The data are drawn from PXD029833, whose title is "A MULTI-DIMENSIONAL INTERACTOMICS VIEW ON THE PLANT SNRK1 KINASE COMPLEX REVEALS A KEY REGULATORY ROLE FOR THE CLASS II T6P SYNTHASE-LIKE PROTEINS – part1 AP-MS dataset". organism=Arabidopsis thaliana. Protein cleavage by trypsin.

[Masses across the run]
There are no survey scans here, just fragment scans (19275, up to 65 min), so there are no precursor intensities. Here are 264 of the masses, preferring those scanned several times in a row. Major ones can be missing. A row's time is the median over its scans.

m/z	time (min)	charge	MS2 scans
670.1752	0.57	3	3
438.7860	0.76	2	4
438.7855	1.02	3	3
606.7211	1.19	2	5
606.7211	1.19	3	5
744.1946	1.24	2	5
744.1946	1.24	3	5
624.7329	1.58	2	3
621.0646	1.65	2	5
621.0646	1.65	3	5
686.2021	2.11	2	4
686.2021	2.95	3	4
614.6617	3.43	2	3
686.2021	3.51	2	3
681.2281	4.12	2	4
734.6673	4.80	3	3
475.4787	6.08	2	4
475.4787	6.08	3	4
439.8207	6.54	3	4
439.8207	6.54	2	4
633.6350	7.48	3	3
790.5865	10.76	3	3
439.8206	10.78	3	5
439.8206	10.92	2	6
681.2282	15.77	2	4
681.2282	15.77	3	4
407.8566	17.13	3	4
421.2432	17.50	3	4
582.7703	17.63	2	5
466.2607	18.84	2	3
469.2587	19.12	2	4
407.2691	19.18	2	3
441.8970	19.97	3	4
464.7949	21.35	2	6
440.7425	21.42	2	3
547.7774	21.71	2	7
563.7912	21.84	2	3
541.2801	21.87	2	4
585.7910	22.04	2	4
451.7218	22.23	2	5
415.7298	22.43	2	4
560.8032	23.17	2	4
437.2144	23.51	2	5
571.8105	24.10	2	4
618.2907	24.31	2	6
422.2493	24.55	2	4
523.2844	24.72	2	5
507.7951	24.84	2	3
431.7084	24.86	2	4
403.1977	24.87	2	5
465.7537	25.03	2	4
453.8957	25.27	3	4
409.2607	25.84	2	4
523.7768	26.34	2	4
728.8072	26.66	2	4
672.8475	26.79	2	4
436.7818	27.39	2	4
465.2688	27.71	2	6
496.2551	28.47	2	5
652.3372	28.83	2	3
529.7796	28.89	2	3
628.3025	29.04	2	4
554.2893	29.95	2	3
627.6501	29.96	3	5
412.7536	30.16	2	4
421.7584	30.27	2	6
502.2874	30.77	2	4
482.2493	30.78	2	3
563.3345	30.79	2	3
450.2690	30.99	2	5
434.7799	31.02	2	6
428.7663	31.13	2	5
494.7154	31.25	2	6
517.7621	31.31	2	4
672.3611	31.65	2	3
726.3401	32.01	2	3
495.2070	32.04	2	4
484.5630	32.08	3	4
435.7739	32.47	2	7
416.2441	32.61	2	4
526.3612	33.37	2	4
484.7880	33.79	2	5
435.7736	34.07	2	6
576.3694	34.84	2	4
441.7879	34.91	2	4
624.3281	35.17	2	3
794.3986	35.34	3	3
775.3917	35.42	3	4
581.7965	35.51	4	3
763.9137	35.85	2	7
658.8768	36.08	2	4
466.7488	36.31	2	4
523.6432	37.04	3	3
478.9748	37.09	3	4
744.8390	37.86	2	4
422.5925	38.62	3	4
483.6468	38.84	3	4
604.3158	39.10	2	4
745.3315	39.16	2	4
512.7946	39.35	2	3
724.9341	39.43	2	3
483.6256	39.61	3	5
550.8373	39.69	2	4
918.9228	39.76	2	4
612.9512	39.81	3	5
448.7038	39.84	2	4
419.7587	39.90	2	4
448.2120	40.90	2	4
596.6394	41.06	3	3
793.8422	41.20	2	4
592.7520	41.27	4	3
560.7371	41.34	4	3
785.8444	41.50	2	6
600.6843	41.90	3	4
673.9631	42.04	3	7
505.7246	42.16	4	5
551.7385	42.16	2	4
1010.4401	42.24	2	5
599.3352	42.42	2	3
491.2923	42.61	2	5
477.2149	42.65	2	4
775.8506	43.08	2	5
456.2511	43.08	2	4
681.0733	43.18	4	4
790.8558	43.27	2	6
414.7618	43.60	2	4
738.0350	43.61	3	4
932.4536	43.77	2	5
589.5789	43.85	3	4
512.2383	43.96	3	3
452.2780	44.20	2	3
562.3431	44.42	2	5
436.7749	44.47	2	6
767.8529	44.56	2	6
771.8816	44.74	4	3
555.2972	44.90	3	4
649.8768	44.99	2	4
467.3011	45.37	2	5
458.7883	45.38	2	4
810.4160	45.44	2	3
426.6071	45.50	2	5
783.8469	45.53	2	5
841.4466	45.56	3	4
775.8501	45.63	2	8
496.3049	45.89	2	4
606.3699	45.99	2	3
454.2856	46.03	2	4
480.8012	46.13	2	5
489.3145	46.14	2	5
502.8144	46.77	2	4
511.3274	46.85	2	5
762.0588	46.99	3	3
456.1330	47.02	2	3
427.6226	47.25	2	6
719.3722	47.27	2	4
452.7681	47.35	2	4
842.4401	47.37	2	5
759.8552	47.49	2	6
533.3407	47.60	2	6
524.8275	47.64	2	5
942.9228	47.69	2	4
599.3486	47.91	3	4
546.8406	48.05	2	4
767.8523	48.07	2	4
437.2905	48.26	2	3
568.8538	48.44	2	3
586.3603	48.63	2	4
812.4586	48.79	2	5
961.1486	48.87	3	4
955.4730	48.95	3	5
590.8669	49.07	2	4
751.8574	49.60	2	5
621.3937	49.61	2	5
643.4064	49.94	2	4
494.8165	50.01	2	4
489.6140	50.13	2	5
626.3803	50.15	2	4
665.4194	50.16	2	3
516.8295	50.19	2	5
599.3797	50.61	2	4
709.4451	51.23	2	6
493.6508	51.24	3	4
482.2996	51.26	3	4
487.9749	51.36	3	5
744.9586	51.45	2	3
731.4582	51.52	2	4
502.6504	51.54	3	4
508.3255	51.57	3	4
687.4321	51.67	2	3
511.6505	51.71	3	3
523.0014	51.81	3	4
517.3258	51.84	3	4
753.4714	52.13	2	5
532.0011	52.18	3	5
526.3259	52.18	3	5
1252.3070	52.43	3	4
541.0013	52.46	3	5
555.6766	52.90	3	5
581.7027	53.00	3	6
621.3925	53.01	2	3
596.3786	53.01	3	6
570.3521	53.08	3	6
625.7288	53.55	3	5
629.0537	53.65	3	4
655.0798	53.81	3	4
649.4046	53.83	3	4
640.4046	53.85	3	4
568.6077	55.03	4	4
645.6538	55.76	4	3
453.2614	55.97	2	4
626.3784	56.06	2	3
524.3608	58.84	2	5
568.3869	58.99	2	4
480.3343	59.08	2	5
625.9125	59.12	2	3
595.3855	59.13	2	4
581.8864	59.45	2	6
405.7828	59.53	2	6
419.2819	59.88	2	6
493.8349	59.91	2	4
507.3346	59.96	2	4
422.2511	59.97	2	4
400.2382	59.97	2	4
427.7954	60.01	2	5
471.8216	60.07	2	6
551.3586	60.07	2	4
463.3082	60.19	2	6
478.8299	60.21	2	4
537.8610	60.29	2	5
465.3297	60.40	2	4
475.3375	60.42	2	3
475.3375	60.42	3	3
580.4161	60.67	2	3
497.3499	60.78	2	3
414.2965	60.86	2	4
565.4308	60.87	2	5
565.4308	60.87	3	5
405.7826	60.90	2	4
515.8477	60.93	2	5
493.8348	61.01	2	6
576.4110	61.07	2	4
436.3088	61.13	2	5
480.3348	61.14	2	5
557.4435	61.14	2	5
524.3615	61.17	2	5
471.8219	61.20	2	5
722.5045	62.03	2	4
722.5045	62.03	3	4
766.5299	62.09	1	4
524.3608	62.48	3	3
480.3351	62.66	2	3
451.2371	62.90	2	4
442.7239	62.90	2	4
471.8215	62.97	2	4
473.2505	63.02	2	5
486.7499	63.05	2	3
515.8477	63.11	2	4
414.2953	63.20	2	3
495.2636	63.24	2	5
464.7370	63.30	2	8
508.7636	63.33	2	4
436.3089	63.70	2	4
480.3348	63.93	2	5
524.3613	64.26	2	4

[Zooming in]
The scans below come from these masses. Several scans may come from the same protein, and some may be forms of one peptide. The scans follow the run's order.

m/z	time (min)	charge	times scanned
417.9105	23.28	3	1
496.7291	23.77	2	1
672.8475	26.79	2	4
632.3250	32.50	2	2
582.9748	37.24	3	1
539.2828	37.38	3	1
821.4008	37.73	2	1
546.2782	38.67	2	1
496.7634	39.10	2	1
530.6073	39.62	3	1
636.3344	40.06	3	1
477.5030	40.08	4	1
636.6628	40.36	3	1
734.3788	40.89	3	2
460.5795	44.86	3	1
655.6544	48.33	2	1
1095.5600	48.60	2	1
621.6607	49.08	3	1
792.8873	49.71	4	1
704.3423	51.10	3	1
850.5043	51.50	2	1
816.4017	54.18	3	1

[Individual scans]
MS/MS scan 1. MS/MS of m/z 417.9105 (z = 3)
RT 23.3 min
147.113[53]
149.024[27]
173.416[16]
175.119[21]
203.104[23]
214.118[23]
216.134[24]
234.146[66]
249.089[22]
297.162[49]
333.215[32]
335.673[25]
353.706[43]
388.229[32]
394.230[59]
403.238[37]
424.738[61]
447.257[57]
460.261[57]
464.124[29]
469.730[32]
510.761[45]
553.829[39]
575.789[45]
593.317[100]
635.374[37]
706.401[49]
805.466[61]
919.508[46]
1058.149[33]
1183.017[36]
First choice: VHRAEIVNVSK
Posterior probability: 99%
Source protein: a variant or close relative of Mutator-like transposase (A0MEZ6)
Peak annotations: y1 (147.113), internal VN (214.118), y2-H2O (216.134), y2 (234.146), b5++ (297.162), y3 (333.215), b6++ (353.706), b7-H2O++ (394.230), b7++ (403.238), y4 (447.257), b8++ (460.261), b5 (593.317), b6 (706.401), b7 (805.466), b8 (919.508)

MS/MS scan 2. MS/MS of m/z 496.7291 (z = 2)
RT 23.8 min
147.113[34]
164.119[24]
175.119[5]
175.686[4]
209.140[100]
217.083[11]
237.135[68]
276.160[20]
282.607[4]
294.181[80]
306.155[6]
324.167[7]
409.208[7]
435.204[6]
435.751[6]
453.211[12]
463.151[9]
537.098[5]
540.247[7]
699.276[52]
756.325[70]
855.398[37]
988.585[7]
First choice: HVSEMDFK
Posterior probability: 99%
Source protein: Surfeit locus protein 6 (AN1_LOCUS21330, A0A654FYJ4)
Peak annotations: y1 (147.113), a2 (209.140), internal SE (217.083), b2 (237.135), y2 (294.181), b3-H2O (306.155), b3 (324.167), y3 (409.208), b4-H2O (435.204), b4 (453.211), internal SEMD (463.151), y4 (540.247), b6 (699.276), y6 (756.325), y7 (855.398)

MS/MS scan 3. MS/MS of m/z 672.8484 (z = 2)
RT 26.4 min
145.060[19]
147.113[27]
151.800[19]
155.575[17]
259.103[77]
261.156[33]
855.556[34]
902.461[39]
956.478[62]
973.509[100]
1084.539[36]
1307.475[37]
First choice: SGNIADRIEQNK
Posterior probability: 99%
Source protein: Surfeit locus protein 6 (AN1_LOCUS21330, A0A654FYJ4)
Peak annotations: b2 (145.060), y1 (147.113), b3 (259.103), y2 (261.156), y7 (902.461), b9 (956.478), y8 (973.509), b10 (1084.539)

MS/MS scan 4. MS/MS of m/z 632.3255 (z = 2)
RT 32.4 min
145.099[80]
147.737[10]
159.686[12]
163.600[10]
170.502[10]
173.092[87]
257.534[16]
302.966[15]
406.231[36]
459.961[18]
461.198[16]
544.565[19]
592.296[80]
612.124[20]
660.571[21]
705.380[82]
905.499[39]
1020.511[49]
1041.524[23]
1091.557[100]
First choice: TAADSLLGETSAK
Posterior probability: 99%
Source protein: Probable nucleolar protein 5-2 (NOP5-2, Q9MAB3)
Peak annotations: a2 (145.099), b2 (173.092), y4 (406.231), y6 (592.296), y7 (705.380), y9 (905.499), y11 (1091.557)

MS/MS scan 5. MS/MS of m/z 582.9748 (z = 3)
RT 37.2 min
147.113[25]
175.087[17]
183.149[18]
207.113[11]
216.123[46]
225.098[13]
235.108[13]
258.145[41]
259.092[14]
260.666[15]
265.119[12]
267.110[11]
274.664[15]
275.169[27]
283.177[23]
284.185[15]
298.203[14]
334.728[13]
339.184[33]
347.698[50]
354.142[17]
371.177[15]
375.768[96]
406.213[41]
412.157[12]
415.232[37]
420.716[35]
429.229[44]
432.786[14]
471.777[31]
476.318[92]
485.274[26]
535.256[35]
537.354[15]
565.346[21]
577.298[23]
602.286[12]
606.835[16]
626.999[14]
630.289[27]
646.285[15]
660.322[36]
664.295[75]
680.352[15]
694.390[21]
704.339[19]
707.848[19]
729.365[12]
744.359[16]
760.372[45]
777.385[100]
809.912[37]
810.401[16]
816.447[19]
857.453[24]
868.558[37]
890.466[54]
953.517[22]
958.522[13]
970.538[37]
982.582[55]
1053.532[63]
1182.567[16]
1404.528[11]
First choice: KVLSHEYLIEEMQK
Posterior probability: 99%
Source protein: Mutator-like transposase (A0MEZ6)
Peak annotations: y1 (147.113), internal SH (225.098), y2-NH3 (258.145), internal EE (259.092), internal HE (267.110), b5-NH3++ (274.664), y2 (275.169), b5++ (283.177), b6-NH3++ (339.184), b6++ (347.698), internal SHE (354.142), y3 (406.213), b7-NH3++ (420.716), b7++ (429.229), y4 (535.256), a5 (537.354), b5 (565.346), prec-NH3+++ (577.298), b10++ (606.835), y5-H2O (646.285), y10++ (660.322), y5 (664.295), b6 (694.390), y12++ (760.372), y6 (777.385), y13++ (809.912), b7 (857.453), y7 (890.466), b8-NH3 (953.517), b8 (970.538), y8 (1053.532), y9 (1182.567)

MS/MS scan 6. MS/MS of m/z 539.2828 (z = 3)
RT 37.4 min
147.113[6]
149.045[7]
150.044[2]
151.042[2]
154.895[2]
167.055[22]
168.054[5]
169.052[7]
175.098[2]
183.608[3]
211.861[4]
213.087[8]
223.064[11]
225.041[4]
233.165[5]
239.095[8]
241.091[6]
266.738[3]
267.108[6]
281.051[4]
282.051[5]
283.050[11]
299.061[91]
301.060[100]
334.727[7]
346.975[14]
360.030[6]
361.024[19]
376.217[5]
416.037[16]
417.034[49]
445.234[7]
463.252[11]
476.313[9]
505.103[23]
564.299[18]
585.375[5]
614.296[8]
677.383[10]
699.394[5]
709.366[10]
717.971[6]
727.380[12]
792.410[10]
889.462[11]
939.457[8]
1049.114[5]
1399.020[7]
First choice: FIEHSLPDLTSTQK
Posterior probability: 99%
Source protein: Nuclear nucleic acid-binding protein C1D (At5g25080, A0A178UE81)
Peak annotations: y1 (147.113), a2 (233.165), y3 (376.217), y8++ (445.234), y4 (463.252), y5 (564.299), b5 (614.296), y6 (677.383), b6-H2O (709.366), b6 (727.380), y7 (792.410), y8 (889.462), b8 (939.457)

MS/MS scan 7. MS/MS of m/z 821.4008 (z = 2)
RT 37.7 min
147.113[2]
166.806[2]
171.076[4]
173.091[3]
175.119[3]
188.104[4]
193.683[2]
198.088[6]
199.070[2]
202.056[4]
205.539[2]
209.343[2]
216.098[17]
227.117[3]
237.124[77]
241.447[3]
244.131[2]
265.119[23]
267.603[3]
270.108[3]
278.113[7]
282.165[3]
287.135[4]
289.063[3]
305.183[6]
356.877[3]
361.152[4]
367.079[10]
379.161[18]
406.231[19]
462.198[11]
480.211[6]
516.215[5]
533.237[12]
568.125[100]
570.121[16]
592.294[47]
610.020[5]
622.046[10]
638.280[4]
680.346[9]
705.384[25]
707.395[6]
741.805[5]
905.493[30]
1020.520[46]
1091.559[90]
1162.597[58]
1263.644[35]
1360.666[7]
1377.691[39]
Relative to scan 4, this peptide measures about 378.15 Da heavier. Shared peaks include scan 4's y4, y6, y7, y9 and y11.
First choice: TYNTAADSLLGETSAK
Posterior probability: 99%
Source protein: Probable nucleolar protein 5-2 (NOP5-2, Q9MAB3)
Peak annotations: y1 (147.113), internal TA (173.091), internal NT-CO (188.104), internal NT-H2O (198.088), internal NT (216.098), a2 (237.124), internal TAA (244.131), b2 (265.119), internal YN (278.113), internal NTA (287.135), y3 (305.183), b3-H2O (361.152), b3 (379.161), y4 (406.231), b4-H2O (462.198), b4 (480.211), b5-H2O (533.237), y6 (592.294), y14-H2O++ (680.346), y7 (705.384), y9 (905.493), y10 (1020.520), y11 (1091.559), y12 (1162.597), y13 (1263.644), y14-NH3 (1360.666), y14 (1377.691)

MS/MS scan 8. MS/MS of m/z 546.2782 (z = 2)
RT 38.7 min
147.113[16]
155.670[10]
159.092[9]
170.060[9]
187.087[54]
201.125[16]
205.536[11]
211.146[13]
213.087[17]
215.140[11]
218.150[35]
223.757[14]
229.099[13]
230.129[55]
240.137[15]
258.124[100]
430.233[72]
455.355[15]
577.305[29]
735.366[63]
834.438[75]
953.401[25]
First choice: AWVSAFPDAK
Posterior probability: 99%
Source protein: O-fucosyltransferase family protein (AT9943_LOCUS21813, A0A7G2FJJ1)
Peak annotations: y1 (147.113), imm W (159.092), y2-NH3 (201.125), internal PD (213.087), y2 (218.150), a2 (230.129), b2 (258.124), y4 (430.233), y5 (577.305), y7 (735.366), y8 (834.438)

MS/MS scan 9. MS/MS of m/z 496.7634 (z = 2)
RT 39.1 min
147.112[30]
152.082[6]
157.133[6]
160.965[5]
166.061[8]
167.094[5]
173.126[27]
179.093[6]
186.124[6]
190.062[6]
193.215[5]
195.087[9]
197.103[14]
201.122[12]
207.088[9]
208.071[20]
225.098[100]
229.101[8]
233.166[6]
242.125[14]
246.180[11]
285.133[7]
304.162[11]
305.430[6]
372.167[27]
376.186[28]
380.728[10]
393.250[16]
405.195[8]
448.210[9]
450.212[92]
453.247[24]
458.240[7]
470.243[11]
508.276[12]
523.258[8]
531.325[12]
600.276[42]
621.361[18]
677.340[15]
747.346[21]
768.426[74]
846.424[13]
First choice: SHFLDFVK
Posterior probability: 99%
Source protein: hypothetical protein (At5g51960, A0A7G2FJG6)
Peak annotations: y1 (147.112), a2 (197.103), b2-H2O (207.088), b2 (225.098), y2 (246.180), internal HF (285.133), b3 (372.167), internal FLD (376.186), y3 (393.250), y7++ (453.247), y4 (508.276), internal FLDF (523.258), b5 (600.276), y5 (621.361), b6 (747.346), y6 (768.426)

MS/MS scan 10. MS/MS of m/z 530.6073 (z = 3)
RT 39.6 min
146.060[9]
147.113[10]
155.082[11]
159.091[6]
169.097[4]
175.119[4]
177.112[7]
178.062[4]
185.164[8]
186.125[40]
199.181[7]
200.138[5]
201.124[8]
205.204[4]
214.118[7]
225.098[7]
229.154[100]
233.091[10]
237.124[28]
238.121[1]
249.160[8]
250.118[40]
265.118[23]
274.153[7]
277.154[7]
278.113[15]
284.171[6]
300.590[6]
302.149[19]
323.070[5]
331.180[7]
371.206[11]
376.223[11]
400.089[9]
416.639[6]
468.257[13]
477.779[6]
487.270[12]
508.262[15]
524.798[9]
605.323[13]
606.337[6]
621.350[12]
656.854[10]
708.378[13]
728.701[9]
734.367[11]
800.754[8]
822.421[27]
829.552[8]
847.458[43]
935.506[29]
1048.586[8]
First choice: NYTYLLNSIHSHK
Posterior probability: 99%
Source protein: hypothetical protein (At5g51960, A0A7G2FJG6)
Peak annotations: y1 (147.113), a2 (250.118), b2 (278.113), y2 (284.171), y3 (371.206), y8++ (468.257), y4 (508.262), y9++ (524.798), y5 (621.350), y11++ (656.854), y6 (708.378), y7 (822.421), y8 (935.506), y9 (1048.586)

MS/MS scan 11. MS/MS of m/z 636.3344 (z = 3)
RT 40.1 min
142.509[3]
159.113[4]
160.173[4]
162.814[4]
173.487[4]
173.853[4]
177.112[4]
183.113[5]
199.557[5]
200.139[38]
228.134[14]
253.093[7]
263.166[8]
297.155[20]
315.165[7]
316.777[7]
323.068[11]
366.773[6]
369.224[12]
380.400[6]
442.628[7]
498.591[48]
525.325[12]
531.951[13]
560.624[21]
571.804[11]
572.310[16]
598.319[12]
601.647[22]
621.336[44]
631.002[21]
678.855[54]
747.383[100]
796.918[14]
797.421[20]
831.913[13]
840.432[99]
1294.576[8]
First choice: NLSVHDVFLAGNDRPPR
Posterior probability: 99%
Source protein: Protein OXIDATIVE STRESS 3 LIKE 3 (O3L3, Q29PZ2)
Peak annotations: a2 (200.139), b2 (228.134), internal HD (253.093), y4++ (263.166), b3-H2O (297.155), b3 (315.165), y3 (369.224), y4 (525.325), y15+++ (560.624), y10++ (571.804), y16+++ (598.319), y11++ (621.336), y12++ (678.855), y13++ (747.383), y14++ (796.918), y14++ 13C (797.421), y15-NH3++ (831.913), y15++ (840.432)

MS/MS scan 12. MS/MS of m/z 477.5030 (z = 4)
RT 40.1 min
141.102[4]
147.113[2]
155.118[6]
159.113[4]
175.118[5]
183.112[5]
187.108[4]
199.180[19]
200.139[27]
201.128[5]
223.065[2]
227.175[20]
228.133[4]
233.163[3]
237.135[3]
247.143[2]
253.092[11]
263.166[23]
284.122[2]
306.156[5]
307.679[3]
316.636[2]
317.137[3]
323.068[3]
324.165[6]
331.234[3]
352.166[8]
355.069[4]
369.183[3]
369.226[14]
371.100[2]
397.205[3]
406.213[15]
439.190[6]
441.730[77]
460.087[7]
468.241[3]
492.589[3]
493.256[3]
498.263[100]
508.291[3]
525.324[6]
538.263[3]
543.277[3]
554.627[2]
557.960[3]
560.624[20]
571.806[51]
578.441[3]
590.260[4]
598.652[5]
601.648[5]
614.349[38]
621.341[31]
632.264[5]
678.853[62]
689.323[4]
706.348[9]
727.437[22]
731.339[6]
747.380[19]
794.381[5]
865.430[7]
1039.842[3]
Same neutral mass as scan 11, in a different charge state and at about the same time. Recurring here: that scan's y3, y4, y4++, y10++, y11++, y12++, y13++ and y15+++.
First choice: NLSVHDVFLAGNDRPPR
Posterior probability: 99%
Source protein: Protein OXIDATIVE STRESS 3 LIKE 3 (O3L3, Q29PZ2)
Peak annotations: internal SV-CO (159.113), y1 (175.118), internal SV (187.108), a2 (200.139), b2 (228.133), internal VH (237.135), internal VF (247.143), internal HD (253.092), y4++ (263.166), internal SVH-H2O (306.156), internal SVH (324.165), y6-NH3++ (369.183), y3 (369.226), b4-NH3 (397.205), y7++ (406.213), internal SVHD (439.190), y8++ (441.730), y4 (525.324), y15+++ (560.624), y10++ (571.806), y11++ (621.341), y12++ (678.853), y13++ (747.380), y7-NH3 (794.381), y8-NH3 (865.430)

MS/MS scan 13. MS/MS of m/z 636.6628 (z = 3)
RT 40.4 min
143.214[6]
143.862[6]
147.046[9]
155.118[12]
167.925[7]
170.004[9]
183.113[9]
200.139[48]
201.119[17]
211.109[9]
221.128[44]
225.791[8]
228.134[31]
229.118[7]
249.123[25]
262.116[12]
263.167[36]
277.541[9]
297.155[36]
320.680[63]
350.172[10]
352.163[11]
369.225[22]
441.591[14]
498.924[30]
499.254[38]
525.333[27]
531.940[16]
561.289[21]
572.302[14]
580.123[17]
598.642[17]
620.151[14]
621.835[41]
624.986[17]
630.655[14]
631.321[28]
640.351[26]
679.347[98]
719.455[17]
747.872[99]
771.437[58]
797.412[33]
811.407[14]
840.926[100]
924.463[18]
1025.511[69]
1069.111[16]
Against scan 12, this peptide measures about 0.98 Da heavier. Shared peaks include scan 12's b2, y3, y4 and y4++. Moved by the same mass, divided by the ion's charge: scan 12's y10++ to 572.302, y11++ to 621.835, y12++ to 679.347, y13++ to 747.872.
First choice: NLSVHDVFLAGN(deam)DRPPR
Posterior probability: 99%
Source protein: Protein OXIDATIVE STRESS 3 LIKE 3 (O3L3, Q29PZ2)
Peak annotations: a2 (200.139), b2-NH3 (211.109), b2 (228.134), y4++ (263.167), b3-H2O (297.155), y5++ (320.680), internal VHD (352.163), y3 (369.225), y4 (525.333), y14+++ (531.940), y10++ (572.302), y11++ (621.835), prec-H2O+++ (630.655), y5 (640.351), y12++ (679.347), y13++ (747.872), y14++ (797.412), y15++ (840.926)

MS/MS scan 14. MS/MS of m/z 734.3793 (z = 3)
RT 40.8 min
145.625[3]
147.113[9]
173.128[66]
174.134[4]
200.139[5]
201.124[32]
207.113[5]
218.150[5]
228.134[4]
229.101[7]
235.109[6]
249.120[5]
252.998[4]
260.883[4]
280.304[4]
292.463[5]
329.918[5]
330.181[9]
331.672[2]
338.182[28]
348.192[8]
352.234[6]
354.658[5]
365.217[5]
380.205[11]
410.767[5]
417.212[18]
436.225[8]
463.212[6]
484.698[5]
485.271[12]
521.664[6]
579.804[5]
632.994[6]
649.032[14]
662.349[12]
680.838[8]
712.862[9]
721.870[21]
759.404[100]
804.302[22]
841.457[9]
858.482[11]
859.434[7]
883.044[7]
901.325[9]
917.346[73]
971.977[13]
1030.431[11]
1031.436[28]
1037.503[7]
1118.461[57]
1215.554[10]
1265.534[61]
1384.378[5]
First choice: KLQDGWLSN(deam)GDKVPPAEFAK
Posterior probability: 95%
Source protein: Peptidyl-prolyl cis-trans isomerase (At1g26550, A0A178WE75)
Peak annotations: y1 (147.113), y2-H2O (200.139), y2-NH3 (201.124), y2 (218.150), y3-NH3 (348.192), b3-H2O (352.234), y3 (365.217), y7++ (380.205), b4 (485.271), y11++ (579.804), y6 (662.349), y13++ (680.838), b13-H2O++ (712.862), b13++ (721.870), y7 (759.404), b7 (841.457), y8 (858.482), b11 (1215.554)

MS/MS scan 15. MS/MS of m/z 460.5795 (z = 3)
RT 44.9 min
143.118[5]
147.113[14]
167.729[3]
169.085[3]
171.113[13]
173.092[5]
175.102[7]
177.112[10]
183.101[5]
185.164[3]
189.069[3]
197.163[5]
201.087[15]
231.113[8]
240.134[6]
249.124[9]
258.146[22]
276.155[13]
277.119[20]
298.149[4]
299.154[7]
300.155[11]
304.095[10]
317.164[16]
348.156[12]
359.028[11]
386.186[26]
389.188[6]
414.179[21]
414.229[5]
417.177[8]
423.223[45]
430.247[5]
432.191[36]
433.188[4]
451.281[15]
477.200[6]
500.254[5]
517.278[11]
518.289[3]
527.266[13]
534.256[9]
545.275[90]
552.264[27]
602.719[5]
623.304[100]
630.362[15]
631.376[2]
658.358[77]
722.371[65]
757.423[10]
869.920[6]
First choice: KGMDLLVAEFEK
Posterior probability: 99%
Source protein: Probable ATP synthase 24 kDa subunit, mitochondrial (At2g21870, Q9SJ12)
Peak annotations: internal VA-CO (143.118), y1 (147.113), internal VA (171.113), internal AE-CO (173.092), internal GM (189.069), internal AE (201.087), internal EF-CO (249.124), y2-H2O (258.146), y2 (276.155), internal EF (277.119), b3-H2O (299.154), internal VAE (300.155), internal GMD (304.095), b3 (317.164), internal AEF (348.156), b4-H2O (414.179), internal GMDL (417.177), y3 (423.223), b4 (432.191), internal AEFE (477.200), a5 (517.278), b5-H2O (527.266), y4-H2O (534.256), b5 (545.275), y4 (552.264), y5 (623.304), a6 (630.362), b6 (658.358), y6 (722.371), b7 (757.423)

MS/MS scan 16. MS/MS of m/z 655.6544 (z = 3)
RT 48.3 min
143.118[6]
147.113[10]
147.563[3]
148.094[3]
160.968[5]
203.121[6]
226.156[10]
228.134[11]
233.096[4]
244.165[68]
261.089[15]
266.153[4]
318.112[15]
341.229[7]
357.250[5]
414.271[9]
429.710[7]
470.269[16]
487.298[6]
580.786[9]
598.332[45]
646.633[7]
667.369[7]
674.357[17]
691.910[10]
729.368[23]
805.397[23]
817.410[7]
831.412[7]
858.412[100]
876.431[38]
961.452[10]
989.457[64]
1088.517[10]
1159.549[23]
First choice: RAIEQMEMVAMMEGIPK selected as M+1
Posterior probability: 99%
Source protein: Mutator-like transposase (A0MEZ6)
Peak annotations: y1 (147.113), y2-H2O (226.156), internal ME-CO (233.096), y2 (244.165), internal ME (261.089), internal MEG (318.112), b3 (341.229), y3 (357.250), y4 (414.271), b7++ (429.710), b4 (470.269), b5 (598.332), y6 (674.357), b6 (729.368), y7 (805.397), b7 (858.412), y8 (876.431), a8 (961.452), b8 (989.457), b9 (1088.517), b10 (1159.549)

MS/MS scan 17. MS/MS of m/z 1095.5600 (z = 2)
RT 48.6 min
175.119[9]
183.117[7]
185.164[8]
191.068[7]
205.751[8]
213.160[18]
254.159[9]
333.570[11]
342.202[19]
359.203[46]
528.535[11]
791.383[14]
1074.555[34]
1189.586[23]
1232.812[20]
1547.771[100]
First choice: IVEVTTPNFN(deam)GIISVMDPSR
Posterior probability: 90%
Source protein: Transcription elongation factor SPT4 homolog 2 (At5g63670, Q94C60)
Peak annotations: y1 (175.119), a2 (185.164), b2 (213.160), b3 (342.202), y3 (359.203), y10 (1074.555), y11 (1189.586)

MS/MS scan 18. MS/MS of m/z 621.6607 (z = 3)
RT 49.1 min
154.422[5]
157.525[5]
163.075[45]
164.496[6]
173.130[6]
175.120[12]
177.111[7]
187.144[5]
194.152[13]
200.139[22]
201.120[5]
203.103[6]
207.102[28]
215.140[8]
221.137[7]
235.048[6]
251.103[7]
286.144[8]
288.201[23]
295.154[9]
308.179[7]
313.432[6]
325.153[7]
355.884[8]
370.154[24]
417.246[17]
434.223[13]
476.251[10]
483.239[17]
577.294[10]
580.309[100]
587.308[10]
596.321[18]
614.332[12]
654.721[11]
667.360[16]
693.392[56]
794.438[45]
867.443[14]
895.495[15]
First choice: TMHLLAEATTTLYELR
Posterior probability: 99%
Source protein: Nuclear nucleic acid-binding protein C1D (At5g25080, A0A178UE81)
Peak annotations: y1 (175.120), internal TL-CO (187.144), internal TT (203.103), internal TL (215.140), y2 (288.201), b3 (370.154), y3 (417.246), b8++ (434.223), b4 (483.239), y4 (580.309), b5 (596.321), b6 (667.360), y5 (693.392), y6 (794.438), b8 (867.443), y7 (895.495)

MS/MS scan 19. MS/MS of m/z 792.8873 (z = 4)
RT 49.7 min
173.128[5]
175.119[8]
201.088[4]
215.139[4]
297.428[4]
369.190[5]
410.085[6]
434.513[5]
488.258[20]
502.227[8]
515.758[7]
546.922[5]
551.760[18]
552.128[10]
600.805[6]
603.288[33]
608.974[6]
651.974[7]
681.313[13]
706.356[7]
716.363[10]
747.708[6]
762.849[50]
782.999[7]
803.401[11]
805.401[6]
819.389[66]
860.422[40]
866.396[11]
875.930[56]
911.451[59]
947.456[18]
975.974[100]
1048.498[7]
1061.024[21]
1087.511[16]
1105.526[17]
First choice: TMHRQPDHVMQYLLAELGTSGSLDGQQR
Posterior probability: 99%
Source protein: Eukaryotic translation initiation factor 2 subunit beta (EIF2B, Q41969)
Peak annotations: y1 (175.119), internal AE (201.088), y4 (488.258), b8++ (502.227), b9++ (551.760), y12-H2O++ (600.805), y5 (603.288), b11++ (681.313), y6 (716.363), b12++ (762.849), y7 (803.401), b13++ (819.389), y8 (860.422), b7 (866.396), b14++ (875.930), b15++ (911.451), y9 (947.456), b16++ (975.974), y10 (1048.498), b18++ (1061.024), y11-H2O (1087.511), y11 (1105.526)

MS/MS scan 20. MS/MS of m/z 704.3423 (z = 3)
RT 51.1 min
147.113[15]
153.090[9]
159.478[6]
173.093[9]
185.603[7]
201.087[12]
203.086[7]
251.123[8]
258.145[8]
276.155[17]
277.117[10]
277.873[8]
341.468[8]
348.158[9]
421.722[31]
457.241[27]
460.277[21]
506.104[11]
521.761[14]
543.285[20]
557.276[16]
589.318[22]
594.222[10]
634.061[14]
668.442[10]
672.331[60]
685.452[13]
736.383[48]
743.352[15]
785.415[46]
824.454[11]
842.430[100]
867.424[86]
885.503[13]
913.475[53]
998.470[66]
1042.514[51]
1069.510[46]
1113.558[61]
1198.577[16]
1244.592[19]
First choice: RGLTDELGAEAMMFEALEK
Posterior probability: 99%
Source protein: Probable ATP synthase 24 kDa subunit, mitochondrial (At2g21870, Q9SJ12)
Peak annotations: y1 (147.113), internal AE-CO (173.093), internal AE (201.087), internal AM (203.086), y2-H2O (258.145), y2 (276.155), internal FE (277.117), b8++ (421.722), b9++ (457.241), y4 (460.277), b10++ (521.761), b5 (543.285), b11++ (557.276), y5 (589.318), b6 (672.331), y6 (736.383), b7 (785.415), b8 (842.430), y7 (867.424), b9 (913.475), y8 (998.470), b10 (1042.514), y9 (1069.510), b11 (1113.558), b12 (1244.592)

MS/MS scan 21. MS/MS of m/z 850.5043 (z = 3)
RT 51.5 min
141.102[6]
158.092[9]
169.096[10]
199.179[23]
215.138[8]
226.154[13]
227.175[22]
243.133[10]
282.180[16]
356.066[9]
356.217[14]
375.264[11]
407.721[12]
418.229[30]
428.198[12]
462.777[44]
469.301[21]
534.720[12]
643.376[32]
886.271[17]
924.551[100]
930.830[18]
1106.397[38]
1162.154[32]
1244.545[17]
First choice: LLLELVEFSEKPLIPALPKPSSK selected as M+1
Posterior probability: 60%
Source protein: RanBP2-type domain-containing protein (At1g48570, A0A178W414), if the peptide is right
Peak annotations: internal PA-CO (141.102), internal PA (169.096), a2 (199.179), internal LE-CO (215.138), internal KP (226.154), b2 (227.175), internal LE (243.133), internal IPA (282.180), internal LLE (356.217), y4 (418.229), y9++ (462.777), b4 (469.301), y6 (643.376), y9 (924.551)

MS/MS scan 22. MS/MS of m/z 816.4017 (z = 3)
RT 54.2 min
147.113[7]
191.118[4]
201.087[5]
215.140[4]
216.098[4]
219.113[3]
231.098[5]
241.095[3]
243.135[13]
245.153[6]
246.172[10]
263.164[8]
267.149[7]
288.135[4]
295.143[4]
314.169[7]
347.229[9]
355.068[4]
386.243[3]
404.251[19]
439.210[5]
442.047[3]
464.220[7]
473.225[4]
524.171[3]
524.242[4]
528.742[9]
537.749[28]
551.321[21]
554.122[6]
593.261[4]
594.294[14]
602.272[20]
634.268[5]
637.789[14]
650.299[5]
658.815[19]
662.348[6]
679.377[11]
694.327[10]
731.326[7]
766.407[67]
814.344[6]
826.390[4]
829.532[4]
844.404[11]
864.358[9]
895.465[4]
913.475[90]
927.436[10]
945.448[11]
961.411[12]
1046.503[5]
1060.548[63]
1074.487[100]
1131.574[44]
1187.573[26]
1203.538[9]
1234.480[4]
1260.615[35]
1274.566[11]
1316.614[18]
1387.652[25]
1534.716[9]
First choice: IPHGFYETEIEAFFSQFGTVK
Posterior probability: 99%
Source protein: AT5g04600/T32M21_200 (T32M21_200, Q9LZ65)
Peak annotations: y1 (147.113), internal AF-CO (191.118), internal EA (201.087), internal EI-CO (215.140), internal SQ (216.098), internal AF (219.113), internal ET (231.098), internal EI (243.135), internal FF-CO (267.149), internal FF (295.143), internal IEA (314.169), y3 (347.229), y4-H2O (386.243), y4 (404.251), internal PHGF (439.210), b8-H2O++ (464.220), b8++ (473.225), b9-H2O++ (528.742), b9++ (537.749), y5 (551.321), b10++ (594.294), internal PHGFY (602.272), b11++ (658.815), y6-NH3 (662.348), y6 (679.377), b12++ (694.327), y7 (766.407), b7-H2O (826.390), b7 (844.404), y8-H2O (895.465), y8 (913.475), b8-H2O (927.436), b8 (945.448), y9 (1060.548), b9 (1074.487), y10 (1131.574), b10 (1187.573), y11 (1260.615), b11 (1316.614), b12 (1387.652), b13 (1534.716)

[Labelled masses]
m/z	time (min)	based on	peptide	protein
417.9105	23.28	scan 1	VHRAEIVNVSK	a variant or close relative of Mutator-like transposase (A0MEZ6)
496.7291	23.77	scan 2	HVSEMDFK	Surfeit locus protein 6 (A0A654FYJ4)
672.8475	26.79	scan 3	SGNIADRIEQNK	Surfeit locus protein 6 (A0A654FYJ4)
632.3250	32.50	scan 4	TAADSLLGETSAK	NOP5-2
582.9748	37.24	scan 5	KVLSHEYLIEEMQK	Mutator-like transposase (A0MEZ6)
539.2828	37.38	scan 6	FIEHSLPDLTSTQK	Nuclear nucleic acid-binding protein C1D (A0A178UE81)
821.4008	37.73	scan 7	TYNTAADSLLGETSAK	NOP5-2
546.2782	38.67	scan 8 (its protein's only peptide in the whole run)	AWVSAFPDAK	O-fucosyltransferase family protein (A0A7G2FJJ1) (rests on one peptide)
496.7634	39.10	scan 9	SHFLDFVK	hypothetical protein (A0A7G2FJG6)
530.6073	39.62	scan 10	NYTYLLNSIHSHK	hypothetical protein (A0A7G2FJG6)
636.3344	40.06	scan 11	NLSVHDVFLAGNDRPPR	O3L3
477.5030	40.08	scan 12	NLSVHDVFLAGNDRPPR	O3L3
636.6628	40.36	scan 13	NLSVHDVFLAGN(deam)DRPPR	O3L3
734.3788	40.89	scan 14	KLQDGWLSN(deam)GDKVPPAEFAK	Peptidyl-prolyl cis-trans isomerase (A0A178WE75)
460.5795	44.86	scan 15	KGMDLLVAEFEK	At2g21870
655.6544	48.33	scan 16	RAIEQMEMVAMMEGIPK selected as M+1	Mutator-like transposase (A0MEZ6)
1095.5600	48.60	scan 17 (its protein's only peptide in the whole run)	IVEVTTPNFN(deam)GIISVMDPSR	At5g63670 (rests on one peptide)
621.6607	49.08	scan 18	TMHLLAEATTTLYELR	Nuclear nucleic acid-binding protein C1D (A0A178UE81)
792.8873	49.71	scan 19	TMHRQPDHVMQYLLAELGTSGSLDGQQR	EIF2B
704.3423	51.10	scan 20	RGLTDELGAEAMMFEALEK	At2g21870
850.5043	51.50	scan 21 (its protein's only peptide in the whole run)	LLLELVEFSEKPLIPALPKPSSK selected as M+1 (uncertain)	RanBP2-type domain-containing protein (A0A178W414), if the peptide is right (rests on one peptide)
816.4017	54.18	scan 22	IPHGFYETEIEAFFSQFGTVK	AT5g04600/T32M21_200 (Q9LZ65)

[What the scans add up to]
- Scans 1, 5 and 16: 3 peptides of Mutator-like transposase (A0MEZ6) or of its close relatives.
- Scans 2 and 3: 2 peptides of Surfeit locus protein 6 (AN1_LOCUS21330, A0A654FYJ4). These scans cover residues 16-23 and 346-357 of its 386 residues.
- Scans 4 and 7: 2 peptides of Probable nucleolar protein 5-2 (NOP5-2, Q9MAB3). These scans cover residues 435-450 of its 533 residues.
- Scans 6 and 18: 2 peptides of Nuclear nucleic acid-binding protein C1D (At5g25080, A0A178UE81). These scans cover residues 61-76 and 128-141 of its 217 residues.
- Scans 9 and 10: 2 peptides of hypothetical protein (At5g51960, A0A7G2FJG6). These scans cover residues 30-37 and 54-66 of its 103 residues.
- Scans 15 and 20: 2 peptides of Probable ATP synthase 24 kDa subunit, mitochondrial (At2g21870, Q9SJ12). These scans cover residues 131-149 and 164-175 of its 240 residues.